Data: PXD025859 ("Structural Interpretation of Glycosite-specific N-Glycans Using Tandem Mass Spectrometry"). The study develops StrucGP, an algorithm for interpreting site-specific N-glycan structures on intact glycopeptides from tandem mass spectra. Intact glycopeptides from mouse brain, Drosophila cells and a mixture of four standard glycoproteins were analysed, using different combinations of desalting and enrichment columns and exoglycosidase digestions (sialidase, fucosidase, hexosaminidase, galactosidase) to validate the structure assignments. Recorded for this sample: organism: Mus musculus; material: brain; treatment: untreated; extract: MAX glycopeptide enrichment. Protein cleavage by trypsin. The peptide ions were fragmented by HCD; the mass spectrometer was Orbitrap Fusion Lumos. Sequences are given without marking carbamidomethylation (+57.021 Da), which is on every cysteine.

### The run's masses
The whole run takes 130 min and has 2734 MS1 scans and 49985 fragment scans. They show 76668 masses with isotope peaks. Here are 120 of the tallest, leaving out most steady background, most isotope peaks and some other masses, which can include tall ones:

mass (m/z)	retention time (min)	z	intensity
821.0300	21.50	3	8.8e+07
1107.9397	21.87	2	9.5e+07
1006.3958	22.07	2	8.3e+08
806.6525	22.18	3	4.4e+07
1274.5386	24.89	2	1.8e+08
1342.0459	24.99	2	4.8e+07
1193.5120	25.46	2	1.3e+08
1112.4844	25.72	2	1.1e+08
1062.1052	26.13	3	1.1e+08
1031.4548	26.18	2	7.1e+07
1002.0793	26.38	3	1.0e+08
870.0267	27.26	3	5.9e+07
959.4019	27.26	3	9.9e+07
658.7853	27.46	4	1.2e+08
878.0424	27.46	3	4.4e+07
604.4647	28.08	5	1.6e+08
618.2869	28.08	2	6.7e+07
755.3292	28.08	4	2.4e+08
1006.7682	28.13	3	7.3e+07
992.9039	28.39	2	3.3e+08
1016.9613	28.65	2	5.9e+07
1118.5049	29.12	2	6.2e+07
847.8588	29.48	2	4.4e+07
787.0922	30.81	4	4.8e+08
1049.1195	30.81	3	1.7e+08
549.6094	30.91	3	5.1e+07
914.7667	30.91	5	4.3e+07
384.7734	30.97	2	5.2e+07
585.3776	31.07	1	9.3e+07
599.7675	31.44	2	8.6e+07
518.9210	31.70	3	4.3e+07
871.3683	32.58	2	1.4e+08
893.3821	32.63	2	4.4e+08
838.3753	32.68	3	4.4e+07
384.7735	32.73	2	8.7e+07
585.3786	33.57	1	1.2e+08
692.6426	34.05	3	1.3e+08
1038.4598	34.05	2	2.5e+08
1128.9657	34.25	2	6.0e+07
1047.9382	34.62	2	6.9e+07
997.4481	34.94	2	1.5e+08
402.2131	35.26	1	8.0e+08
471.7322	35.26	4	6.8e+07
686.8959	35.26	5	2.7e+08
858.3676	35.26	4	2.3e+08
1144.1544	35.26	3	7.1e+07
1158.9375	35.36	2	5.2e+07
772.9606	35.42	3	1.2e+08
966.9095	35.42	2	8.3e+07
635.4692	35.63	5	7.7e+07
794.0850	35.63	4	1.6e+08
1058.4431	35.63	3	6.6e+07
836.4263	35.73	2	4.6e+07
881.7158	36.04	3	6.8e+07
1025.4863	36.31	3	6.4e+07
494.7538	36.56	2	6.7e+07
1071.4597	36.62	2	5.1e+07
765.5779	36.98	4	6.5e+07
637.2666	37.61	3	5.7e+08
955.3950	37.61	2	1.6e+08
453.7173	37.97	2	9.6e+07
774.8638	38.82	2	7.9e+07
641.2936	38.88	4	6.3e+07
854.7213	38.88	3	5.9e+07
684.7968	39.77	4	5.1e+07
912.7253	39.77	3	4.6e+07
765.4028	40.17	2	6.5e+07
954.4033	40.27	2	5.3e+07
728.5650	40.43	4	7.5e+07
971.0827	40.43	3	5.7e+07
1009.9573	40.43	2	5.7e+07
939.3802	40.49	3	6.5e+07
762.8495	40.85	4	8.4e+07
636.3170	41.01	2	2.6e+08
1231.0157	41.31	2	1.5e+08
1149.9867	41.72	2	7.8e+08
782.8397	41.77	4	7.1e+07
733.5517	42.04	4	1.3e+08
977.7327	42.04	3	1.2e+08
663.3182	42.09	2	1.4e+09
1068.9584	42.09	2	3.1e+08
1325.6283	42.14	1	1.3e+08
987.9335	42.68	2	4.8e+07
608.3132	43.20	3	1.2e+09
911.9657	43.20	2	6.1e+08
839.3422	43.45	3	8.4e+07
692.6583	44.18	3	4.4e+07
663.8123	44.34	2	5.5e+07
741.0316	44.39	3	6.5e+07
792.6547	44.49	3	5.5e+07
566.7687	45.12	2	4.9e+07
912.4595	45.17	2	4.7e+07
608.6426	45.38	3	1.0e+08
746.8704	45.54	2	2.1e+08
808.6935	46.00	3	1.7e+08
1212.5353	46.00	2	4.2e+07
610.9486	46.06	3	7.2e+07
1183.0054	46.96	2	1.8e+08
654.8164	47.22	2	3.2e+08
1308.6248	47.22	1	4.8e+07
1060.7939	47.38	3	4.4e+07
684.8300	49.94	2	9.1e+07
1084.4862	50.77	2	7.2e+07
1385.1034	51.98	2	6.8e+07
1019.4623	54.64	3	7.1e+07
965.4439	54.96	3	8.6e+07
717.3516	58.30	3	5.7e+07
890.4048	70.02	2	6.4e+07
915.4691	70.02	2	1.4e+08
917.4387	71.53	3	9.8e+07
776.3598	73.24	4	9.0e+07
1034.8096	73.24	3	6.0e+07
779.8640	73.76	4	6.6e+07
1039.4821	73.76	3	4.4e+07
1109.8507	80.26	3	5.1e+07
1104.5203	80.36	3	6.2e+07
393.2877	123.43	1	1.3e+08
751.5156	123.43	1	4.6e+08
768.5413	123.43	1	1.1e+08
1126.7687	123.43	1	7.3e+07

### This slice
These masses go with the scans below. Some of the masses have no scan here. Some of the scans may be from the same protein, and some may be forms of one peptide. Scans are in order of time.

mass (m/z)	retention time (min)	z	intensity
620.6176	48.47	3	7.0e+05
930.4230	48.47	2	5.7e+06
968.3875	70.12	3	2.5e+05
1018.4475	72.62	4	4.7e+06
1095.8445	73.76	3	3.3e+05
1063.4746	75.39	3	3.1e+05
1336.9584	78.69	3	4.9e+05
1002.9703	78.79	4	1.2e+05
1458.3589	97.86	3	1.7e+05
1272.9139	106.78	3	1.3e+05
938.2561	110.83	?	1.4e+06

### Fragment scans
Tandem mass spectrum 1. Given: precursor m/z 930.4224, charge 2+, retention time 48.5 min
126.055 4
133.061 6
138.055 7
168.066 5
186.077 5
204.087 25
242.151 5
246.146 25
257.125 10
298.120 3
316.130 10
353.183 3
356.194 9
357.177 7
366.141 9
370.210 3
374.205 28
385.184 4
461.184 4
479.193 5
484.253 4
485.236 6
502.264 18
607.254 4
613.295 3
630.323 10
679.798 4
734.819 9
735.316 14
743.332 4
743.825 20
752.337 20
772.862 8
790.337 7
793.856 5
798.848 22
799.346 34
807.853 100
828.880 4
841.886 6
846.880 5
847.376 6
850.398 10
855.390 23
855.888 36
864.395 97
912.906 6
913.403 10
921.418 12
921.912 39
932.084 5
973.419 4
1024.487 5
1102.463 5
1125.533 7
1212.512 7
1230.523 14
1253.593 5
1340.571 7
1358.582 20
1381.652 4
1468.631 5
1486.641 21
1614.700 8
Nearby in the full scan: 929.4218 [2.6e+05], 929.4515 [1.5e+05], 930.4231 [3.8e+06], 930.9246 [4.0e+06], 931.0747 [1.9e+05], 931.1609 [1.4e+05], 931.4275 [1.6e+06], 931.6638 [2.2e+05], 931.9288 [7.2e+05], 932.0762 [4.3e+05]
Fragment matches: 133.061 is y1 | 242.151 is int QL | 246.146 is y2 | 257.125 is int QQ | 298.120 is b2-H2O | 316.130 is b2 | 356.194 is y3-H2O | 357.177 is y3-NH3 | 370.210 is int QQL | 374.205 is y3 | 385.184 is int QQQ | 461.184 is b3-H2O | 479.193 is b3 | 484.253 is y4-H2O | 485.236 is y4-NH3 | 502.264 is y4 | 607.254 is b4 | 613.295 is y5-NH3 | 630.323 is y5 | 679.798 is b10(2+) | 734.819 is b11-H2O(2+) | 735.316 is b5 | 743.825 is b11(2+) | 772.862 is y12(2+) | 798.848 is b12-H2O(2+) | 799.346 is b12-NH3(2+) | 807.853 is b12(2+) | 855.390 is b13-H2O(2+) | 855.888 is b13-NH3(2+) | 864.395 is b13(2+) | 921.418 is precursor-H2O(2+) | 921.912 is precursor-NH3(2+) | 973.419 is b7 | 1024.487 is y8 | 1102.463 is b8 | 1125.533 is y9 | 1212.512 is b9-H2O | 1230.523 is b9 | 1253.593 is y10 | 1340.571 is b10-H2O | 1358.582 is b10 | 1381.652 is y11 | 1468.631 is b11-H2O | 1486.641 is b11 | 1614.700 is b12
Candidate sequences:
  EWYQQTHEQQQQLN (firm)
Source protein: Microtubule-associated protein 1A (Map1a, Q9QYR6)

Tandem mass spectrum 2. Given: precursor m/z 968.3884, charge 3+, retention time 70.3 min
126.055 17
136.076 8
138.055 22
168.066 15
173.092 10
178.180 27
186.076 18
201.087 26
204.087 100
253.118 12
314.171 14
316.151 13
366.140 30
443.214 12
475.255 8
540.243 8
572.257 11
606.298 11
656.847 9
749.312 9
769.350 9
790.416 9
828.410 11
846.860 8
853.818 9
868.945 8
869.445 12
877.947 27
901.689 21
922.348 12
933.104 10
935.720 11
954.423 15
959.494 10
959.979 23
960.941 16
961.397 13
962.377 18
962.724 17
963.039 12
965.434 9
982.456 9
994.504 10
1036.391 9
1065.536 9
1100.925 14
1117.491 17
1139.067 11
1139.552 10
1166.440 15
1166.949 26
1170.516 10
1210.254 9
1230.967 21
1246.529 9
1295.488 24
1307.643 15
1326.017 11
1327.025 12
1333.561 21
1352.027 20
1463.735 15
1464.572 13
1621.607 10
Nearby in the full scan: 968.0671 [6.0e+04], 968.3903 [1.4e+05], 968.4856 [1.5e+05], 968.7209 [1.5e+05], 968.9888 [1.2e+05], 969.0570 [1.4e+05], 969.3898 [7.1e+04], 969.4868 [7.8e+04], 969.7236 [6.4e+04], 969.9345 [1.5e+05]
Fragment matches: 173.092 is a2 | 201.087 is b2 | 253.118 is y2 | 314.171 is b3 | 443.214 is b4 | 572.257 is b5 | 853.818 is y14(2+) | 901.689 is y22(3+) | 922.348 is y15(2+) | 935.720 is precursor-H3PO4(3+) | 962.377 is precursor-H2O(3+) | 1100.925 is y18(2+) | 1166.440 is y19(2+) | 1166.949 is y19(2+) 13C | 1230.967 is y20(2+) | 1295.488 is y21(2+) | 1326.017 is b22(2+) | 1352.027 is y22(2+)
Candidate sequences:
  AELEEMEEVHPSDEEEEET(ph)KAESF (tentative)
  AELEEMEEVHPS(ph)DEEEEETKAESF (speculative)
Same sequence; the site is what is uncertain.
Source protein: Microtubule-associated protein 1A (Map1a, Q9QYR6)

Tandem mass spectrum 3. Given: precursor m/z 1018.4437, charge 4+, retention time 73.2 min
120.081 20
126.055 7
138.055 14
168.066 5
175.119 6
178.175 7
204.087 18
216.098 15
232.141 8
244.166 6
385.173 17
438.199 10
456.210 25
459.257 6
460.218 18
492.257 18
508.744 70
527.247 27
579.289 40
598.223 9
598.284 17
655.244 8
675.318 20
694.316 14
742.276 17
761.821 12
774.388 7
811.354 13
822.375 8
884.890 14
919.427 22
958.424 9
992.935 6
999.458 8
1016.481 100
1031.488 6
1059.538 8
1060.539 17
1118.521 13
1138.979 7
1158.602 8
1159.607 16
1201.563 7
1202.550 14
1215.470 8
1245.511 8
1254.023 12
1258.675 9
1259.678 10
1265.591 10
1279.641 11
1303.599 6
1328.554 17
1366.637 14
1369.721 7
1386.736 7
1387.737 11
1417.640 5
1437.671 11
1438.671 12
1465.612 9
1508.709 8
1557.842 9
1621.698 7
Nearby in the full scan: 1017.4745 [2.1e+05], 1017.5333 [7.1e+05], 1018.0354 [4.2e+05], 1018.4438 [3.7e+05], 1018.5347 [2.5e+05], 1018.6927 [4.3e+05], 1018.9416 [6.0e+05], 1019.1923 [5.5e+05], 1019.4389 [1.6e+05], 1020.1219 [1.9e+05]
Fragment matches: 120.081 is imm(F) | 175.119 is y1 | 216.098 is int NT | 232.141 is y2 | 385.173 is int TGQ(deam)P | 438.199 is int PPQD | 460.218 is y8(2+) | 492.257 is y4 | 508.744 is y9(2+) | 579.289 is y5 | 598.223 is b6 | 655.244 is b7 | 694.316 is y6 | 742.276 is b8 | 761.821 is b16(2+) | 811.354 is b17(2+) | 822.375 is y7 | 884.890 is b18(2+) | 919.427 is y8 | 958.424 is b19(2+) | 992.935 is b20-H2O(2+) | 999.458 is y9-NH3 | 1016.481 is y9 | 1138.979 is b22(2+) | 1202.550 is y11 | 1215.470 is b13 | 1245.511 is b24-NH3(2+) | 1254.023 is b24(2+) | 1303.599 is y12 | 1328.554 is b14 | 1417.640 is y13 | 1465.612 is b15 | 1621.698 is b17
Candidate sequences:
  DNSGSHGSPTSGMLHGVFFSCNTEFNTGQ(deam)PPQDSPYGR (fair)
  DNSGSHGSPTSGMLHGVFFSCNTEFN(deam)TGQPPQDSPYGR (speculative)
Same sequence; the site is what is uncertain.
Source protein: Phytanoyl-CoA hydroxylase-interacting protein (Phyhip, Q8K0S0)

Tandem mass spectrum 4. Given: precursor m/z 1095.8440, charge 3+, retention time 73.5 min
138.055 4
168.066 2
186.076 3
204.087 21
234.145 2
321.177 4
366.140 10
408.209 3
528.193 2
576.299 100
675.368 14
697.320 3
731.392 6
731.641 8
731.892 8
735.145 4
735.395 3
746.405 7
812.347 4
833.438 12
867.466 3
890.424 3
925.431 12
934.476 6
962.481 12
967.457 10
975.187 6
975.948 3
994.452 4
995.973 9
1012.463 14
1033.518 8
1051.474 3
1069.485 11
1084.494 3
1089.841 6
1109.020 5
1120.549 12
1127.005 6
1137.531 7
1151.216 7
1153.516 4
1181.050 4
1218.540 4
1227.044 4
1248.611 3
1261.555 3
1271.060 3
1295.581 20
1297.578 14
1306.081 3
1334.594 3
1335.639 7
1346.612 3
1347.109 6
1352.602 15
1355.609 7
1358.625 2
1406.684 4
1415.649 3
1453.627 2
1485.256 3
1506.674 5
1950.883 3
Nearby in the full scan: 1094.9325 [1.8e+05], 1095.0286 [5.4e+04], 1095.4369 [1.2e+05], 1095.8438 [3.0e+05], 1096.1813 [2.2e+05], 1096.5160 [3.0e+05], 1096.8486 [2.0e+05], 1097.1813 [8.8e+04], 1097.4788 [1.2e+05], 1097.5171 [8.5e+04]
Fragment matches: 234.145 is y2 | 321.177 is y3 | 408.209 is y4 | 576.299 is y6 | 675.368 is y7 | 697.320 is b6 | 746.405 is y8 | 812.347 is b7 | 833.438 is y9 | 890.424 is y18(2+) | 925.431 is b8 | 962.481 is y10 | 967.457 is y20(2+) | 994.452 is b9-H2O | 995.973 is y21(2+) | 1012.463 is b9 | 1033.518 is y11 | 1051.474 is b10-H2O | 1069.485 is b10 | 1089.841 is precursor-H2O(3+) | 1109.020 is y23(2+) | 1120.549 is y12 | 1137.531 is y24(2+) | 1181.050 is y25(2+) | 1248.611 is y13 | 1295.581 is b12 | 1334.594 is b13-H2O | 1335.639 is y14 | 1352.602 is b13 | 1406.684 is y15 | 1506.674 is b15 | 1950.883 is b19
Candidate sequences:
  FPTSTYDLSGPEGPGPFEASQSAESAVPASSSK (firm)
Source protein: Microtubule-associated protein 1A (Map1a, Q9QYR6)

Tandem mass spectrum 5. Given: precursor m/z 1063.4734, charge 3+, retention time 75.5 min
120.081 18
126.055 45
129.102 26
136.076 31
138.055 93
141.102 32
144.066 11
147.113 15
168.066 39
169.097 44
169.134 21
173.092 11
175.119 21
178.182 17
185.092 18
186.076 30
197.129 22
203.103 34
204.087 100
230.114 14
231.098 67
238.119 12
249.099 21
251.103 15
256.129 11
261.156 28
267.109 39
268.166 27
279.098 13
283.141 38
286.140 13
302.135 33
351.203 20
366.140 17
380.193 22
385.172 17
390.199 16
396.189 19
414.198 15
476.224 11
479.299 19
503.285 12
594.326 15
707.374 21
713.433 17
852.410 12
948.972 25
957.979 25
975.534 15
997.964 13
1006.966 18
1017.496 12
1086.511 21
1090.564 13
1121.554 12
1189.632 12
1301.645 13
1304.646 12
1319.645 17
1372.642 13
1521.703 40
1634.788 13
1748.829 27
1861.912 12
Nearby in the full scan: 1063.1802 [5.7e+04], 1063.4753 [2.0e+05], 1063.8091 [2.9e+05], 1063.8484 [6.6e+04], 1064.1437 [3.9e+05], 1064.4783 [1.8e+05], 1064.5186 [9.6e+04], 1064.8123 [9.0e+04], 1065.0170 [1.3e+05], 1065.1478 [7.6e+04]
Fragment matches: 120.081 is imm(F) | 129.102 is y1-H2O | 136.076 is imm(Y) | 147.113 is y1 | 203.103 is a2 | 230.114 is int AGT | 231.098 is b2 | 238.119 is int PSA-H2O | 256.129 is int PSA | 286.140 is int GLD | 302.135 is b3 | 351.203 is y3 | 385.172 is b4-H2O | 414.198 is int QGLD | 479.299 is y4 | 594.326 is y5 | 852.410 is y7 | 1006.966 is y19-H3PO4(2+) | 1121.554 is y10-H3PO4 | 1319.645 is y12-H3PO4 | 1372.642 is b14-H2O
Candidate sequences:
  TEATQGLDYVPSAGTIS(ph)PTSS(ph)LEEDKGFK (speculative)
  TEATQGLDYVPSAGTIS(ph)PTS(ph)SLEEDKGFK (speculative)
Same sequence; the site is what is uncertain.
Source protein: Microtubule-associated protein 1A (Map1a, Q9QYR6), if the peptide is right

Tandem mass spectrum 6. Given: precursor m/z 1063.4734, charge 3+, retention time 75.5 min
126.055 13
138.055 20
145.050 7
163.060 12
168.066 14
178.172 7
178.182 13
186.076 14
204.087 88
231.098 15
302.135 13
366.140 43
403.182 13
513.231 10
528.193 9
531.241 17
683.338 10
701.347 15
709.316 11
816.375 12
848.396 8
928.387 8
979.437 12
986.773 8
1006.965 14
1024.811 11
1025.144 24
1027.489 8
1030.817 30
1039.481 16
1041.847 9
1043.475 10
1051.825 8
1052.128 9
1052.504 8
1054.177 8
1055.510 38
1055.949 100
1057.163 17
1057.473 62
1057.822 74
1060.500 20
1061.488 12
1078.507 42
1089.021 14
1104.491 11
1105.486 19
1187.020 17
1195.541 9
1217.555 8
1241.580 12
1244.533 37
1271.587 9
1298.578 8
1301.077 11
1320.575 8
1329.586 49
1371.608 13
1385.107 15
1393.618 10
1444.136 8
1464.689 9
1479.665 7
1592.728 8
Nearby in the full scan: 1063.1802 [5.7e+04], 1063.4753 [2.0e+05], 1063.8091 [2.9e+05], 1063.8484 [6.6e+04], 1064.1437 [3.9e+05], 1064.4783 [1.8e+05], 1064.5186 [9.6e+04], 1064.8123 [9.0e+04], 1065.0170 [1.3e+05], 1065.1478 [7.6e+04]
Fragment matches: 231.098 is b2 | 302.135 is b3 | 403.182 is b4 | 513.231 is b5-H2O | 531.241 is b5 | 683.338 is b7-H2O | 701.347 is b7 | 709.316 is y12(2+) | 816.375 is b8 | 928.387 is y16(2+) | 979.437 is b9 | 986.773 is y27(3+) | 1006.965 is y19-H3PO4(2+) | 1030.817 is precursor-H3PO4(3+) | 1055.949 is y19(2+) | 1057.473 is precursor-H2O(3+) | 1060.500 is b10-H2O | 1061.488 is b10-NH3 | 1078.507 is b10 | 1105.486 is y20(2+) | 1187.020 is y21(2+) | 1195.541 is y22-H3PO4(2+) | 1244.533 is y22(2+) | 1301.077 is y23(2+) | 1320.575 is y11 | 1329.586 is y24(2+) | 1385.107 is y25-NH3(2+) | 1393.618 is y25(2+) | 1444.136 is y26(2+) | 1479.665 is y27(2+)
Candidate sequences:
  TEATQGLDYVPSAGTIS(ph)PTSS(ph)LEEDKGFK (speculative)
  TEATQGLDYVPSAGTIS(ph)PTS(ph)SLEEDKGFK (speculative)
  TEATQGLDYVPSAGTIS(ph)PT(ph)SSLEEDKGFK (speculative)
Same sequence; the site is what is uncertain.
Source protein: Microtubule-associated protein 1A (Map1a, Q9QYR6), if the peptide is right

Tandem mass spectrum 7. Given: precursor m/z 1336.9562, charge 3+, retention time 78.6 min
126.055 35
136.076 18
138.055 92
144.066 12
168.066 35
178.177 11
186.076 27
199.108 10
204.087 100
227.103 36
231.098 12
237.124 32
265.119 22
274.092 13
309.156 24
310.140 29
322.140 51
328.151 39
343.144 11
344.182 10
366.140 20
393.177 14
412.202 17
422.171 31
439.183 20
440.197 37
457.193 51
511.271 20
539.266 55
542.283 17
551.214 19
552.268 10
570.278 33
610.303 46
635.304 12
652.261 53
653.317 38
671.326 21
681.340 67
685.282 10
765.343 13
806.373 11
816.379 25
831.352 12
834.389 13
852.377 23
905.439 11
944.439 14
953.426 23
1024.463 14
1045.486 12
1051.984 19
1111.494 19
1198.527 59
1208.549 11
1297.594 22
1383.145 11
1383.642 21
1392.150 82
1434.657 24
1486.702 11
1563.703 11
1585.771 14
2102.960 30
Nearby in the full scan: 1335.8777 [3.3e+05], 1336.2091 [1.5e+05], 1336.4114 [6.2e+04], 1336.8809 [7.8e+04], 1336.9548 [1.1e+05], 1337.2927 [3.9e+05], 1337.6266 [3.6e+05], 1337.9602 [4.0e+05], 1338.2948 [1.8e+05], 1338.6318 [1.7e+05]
Fragment matches: 136.076 is imm(Y) | 237.124 is a2 | 265.119 is b2 | 309.156 is int PPN | 310.140 is int PET-H2O | 322.140 is b3 | 328.151 is int PET | 343.144 is int PNM | 344.182 is int TEL | 393.177 is b4 | 422.171 is y3 | 440.197 is int PPNM | 457.193 is int PETE | 539.266 is int PPNMV | 551.214 is y4 | 570.278 is int PETEL | 610.303 is int PPNMVA | 652.261 is y5 | 671.326 is int PETELT | 765.343 is y6 | 831.352 is b8-H2O | 852.377 is y7 | 944.439 is b9-H2O | 953.426 is y8 | 1024.463 is y9 | 1045.486 is b10-H2O | 1051.984 is y19(2+) | 1111.494 is y10 | 1198.527 is y11 | 1208.549 is b11-H2O | 1297.594 is y12 | 1383.145 is y26-H2O(2+) | 1383.642 is y26-NH3(2+) | 1392.150 is y26(2+) | 1434.657 is y13 | 1563.703 is y14 | 2102.960 is y19
Candidate sequences:
  TYGAPETELTYPPNMVAAPLAEEEHVSSATSITECDK (good)
Source protein: Microtubule-associated protein 1A (Map1a, Q9QYR6)

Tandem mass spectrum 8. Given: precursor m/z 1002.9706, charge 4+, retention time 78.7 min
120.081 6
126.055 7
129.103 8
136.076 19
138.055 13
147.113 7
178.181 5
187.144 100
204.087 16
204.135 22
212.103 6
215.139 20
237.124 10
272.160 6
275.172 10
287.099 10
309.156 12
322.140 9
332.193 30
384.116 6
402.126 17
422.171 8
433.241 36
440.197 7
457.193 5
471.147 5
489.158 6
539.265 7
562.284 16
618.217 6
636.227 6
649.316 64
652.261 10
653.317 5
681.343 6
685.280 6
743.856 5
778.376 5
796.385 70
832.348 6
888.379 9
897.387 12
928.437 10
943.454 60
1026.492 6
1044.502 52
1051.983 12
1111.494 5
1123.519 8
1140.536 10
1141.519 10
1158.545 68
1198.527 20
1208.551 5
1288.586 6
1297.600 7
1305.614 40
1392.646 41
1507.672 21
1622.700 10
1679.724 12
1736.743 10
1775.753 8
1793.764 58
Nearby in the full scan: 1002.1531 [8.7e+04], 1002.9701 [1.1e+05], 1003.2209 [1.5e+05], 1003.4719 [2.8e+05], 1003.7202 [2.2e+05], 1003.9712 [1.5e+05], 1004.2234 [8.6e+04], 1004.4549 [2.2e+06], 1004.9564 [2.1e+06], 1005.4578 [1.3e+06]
The same neutral mass as scan 7, at another charge and at about the same time. Shared peaks include scan 7's b3, y3, y5, y10, y11, y12 and y19(2+).
Fragment matches: 129.103 is y1-H2O | 136.076 is imm(Y) | 147.113 is y1 | 237.124 is a2 | 322.140 is b3 | 422.171 is y3 | 652.261 is y5 | 928.437 is y26(3+) | 1051.983 is y19(2+) | 1111.494 is y10 | 1198.527 is y11 | 1208.551 is b11-H2O | 1297.600 is y12
Candidate sequences:
  TYGAPETELTYPPNMVAAPLAEEEHVSSATSITECDK (good)
Source protein: Microtubule-associated protein 1A (Map1a, Q9QYR6)

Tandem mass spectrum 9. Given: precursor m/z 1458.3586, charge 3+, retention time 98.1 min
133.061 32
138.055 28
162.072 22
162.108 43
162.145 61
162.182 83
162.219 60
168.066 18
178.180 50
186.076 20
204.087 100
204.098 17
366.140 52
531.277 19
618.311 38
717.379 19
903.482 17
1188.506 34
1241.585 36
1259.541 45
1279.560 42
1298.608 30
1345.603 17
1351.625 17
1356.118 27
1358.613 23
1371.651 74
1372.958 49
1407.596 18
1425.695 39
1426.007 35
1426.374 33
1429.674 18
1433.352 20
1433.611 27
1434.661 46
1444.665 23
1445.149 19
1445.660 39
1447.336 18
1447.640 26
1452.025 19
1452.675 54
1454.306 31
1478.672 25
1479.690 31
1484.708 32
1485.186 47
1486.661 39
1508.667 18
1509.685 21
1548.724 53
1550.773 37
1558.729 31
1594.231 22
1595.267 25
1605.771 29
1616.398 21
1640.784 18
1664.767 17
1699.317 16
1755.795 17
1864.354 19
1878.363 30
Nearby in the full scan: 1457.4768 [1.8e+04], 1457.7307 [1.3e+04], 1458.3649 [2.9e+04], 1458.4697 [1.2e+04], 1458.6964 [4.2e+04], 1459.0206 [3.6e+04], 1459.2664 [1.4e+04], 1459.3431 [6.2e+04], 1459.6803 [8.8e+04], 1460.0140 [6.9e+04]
Fragment matches: 531.277 is y5 | 618.311 is y6 | 717.379 is y7 | 903.482 is y9 | 1452.025 is precursor-H2O(3+)
Candidate sequences:
  T(ph)QEPAEPQKDELLGFTDQSFSPEDAESLSVLSVVSPDTAK picked at isotope +1 (speculative)
  TQEPAEPQKDELLGFTDQSFSPEDAESLS(ph)VLSVVSPDTAK picked at isotope +1 (speculative)
  TQEPAEPQKDELLGFTDQSFSPEDAES(ph)LSVLSVVSPDTAK picked at isotope +1 (speculative)
Same sequence; the site is what is uncertain.
Source protein: Microtubule-associated protein 1A (Map1a, Q9QYR6), if the peptide is right

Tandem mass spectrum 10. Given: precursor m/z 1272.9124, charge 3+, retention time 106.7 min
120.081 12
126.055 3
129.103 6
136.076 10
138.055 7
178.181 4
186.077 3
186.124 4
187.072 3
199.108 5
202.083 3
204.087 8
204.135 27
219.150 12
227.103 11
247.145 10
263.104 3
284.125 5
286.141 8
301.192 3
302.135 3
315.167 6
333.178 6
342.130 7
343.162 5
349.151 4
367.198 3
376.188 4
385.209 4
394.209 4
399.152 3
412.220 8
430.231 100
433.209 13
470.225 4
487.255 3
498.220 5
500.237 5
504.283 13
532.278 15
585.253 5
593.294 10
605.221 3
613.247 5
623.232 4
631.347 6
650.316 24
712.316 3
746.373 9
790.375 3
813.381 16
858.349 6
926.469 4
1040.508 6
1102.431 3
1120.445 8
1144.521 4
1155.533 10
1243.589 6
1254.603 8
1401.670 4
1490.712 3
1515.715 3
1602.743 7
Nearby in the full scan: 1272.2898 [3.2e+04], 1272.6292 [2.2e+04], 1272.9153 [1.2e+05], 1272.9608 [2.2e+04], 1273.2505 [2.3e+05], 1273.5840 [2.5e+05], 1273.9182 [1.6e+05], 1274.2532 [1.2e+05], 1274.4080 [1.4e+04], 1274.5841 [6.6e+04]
Fragment matches: 120.081 is imm(F) | 129.103 is y1-H2O | 136.076 is imm(Y) | 186.124 is y2-H2O | 187.072 is int EG | 199.108 is int PE-CO | 202.083 is int SN | 204.135 is y2 | 219.150 is a2 | 227.103 is int PE | 247.145 is b2 | 263.104 is int DF | 284.125 is int PEG | 286.141 is int VEG | 315.167 is y3-H2O | 333.178 is y3 | 342.130 is int DPE | 343.162 is int DNL | 349.151 is int SNF | 376.188 is b3 | 385.209 is int VEGV | 399.152 is int PEDG | 412.220 is y4-H2O | 430.231 is y4 | 433.209 is b4 | 498.220 is int PEDGV | 504.283 is a5 | 532.278 is b5 | 585.253 is int PEDGVS | 593.294 is y5 | 631.347 is b6 | 650.316 is y6 | 746.373 is b7 | 813.381 is y7 | 926.469 is y8 | 1040.508 is y9 | 1144.521 is b11 | 1155.533 is y10 | 1243.589 is b12 | 1254.603 is y11 | 1401.670 is y12 | 1515.715 is y13 | 1602.743 is y14
Candidate sequences:
  FVEGVVDPEDGVSGTDFDYSVSNFVDNLYGYPEGK (firm)
Source protein: Neuroligin-3 (Nlgn3, Q8BYM5)

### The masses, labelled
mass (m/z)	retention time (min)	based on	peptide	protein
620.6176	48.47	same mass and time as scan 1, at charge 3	EWYQQTHEQQQQLN	Map1a
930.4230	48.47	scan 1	EWYQQTHEQQQQLN	Map1a
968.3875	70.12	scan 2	AELEEMEEVHPSDEEEEET(ph)KAESF (site uncertain)	Map1a
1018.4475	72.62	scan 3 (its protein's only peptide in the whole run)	DNSGSHGSPTSGMLHGVFFSCNTEFNTGQ(deam)PPQDSPYGR (site uncertain)	Phyhip (rests on one peptide)
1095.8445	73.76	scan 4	FPTSTYDLSGPEGPGPFEASQSAESAVPASSSK	Map1a
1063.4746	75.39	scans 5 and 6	TEATQGLDYVPSAGTIS(ph)PTSS(ph)LEEDKGFK (only a guess)	Map1a, if the peptide is right
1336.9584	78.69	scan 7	TYGAPETELTYPPNMVAAPLAEEEHVSSATSITECDK	Map1a
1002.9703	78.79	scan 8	TYGAPETELTYPPNMVAAPLAEEEHVSSATSITECDK	Map1a
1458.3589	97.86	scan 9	T(ph)QEPAEPQKDELLGFTDQSFSPEDAESLSVLSVVSPDTAK picked at isotope +1 (only a guess)	Map1a, if the peptide is right
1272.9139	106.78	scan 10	FVEGVVDPEDGVSGTDFDYSVSNFVDNLYGYPEGK	Nlgn3
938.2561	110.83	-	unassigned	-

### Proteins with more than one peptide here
- Scans 1, 2, 4, 7 and 8: 4 peptides of Microtubule-associated protein 1A (Map1a, Q9QYR6). These scans cover residues 656-679, 767-836 and 2739-2752 of its 2776 residues. Scans 5, 6 and 9 may belong here too.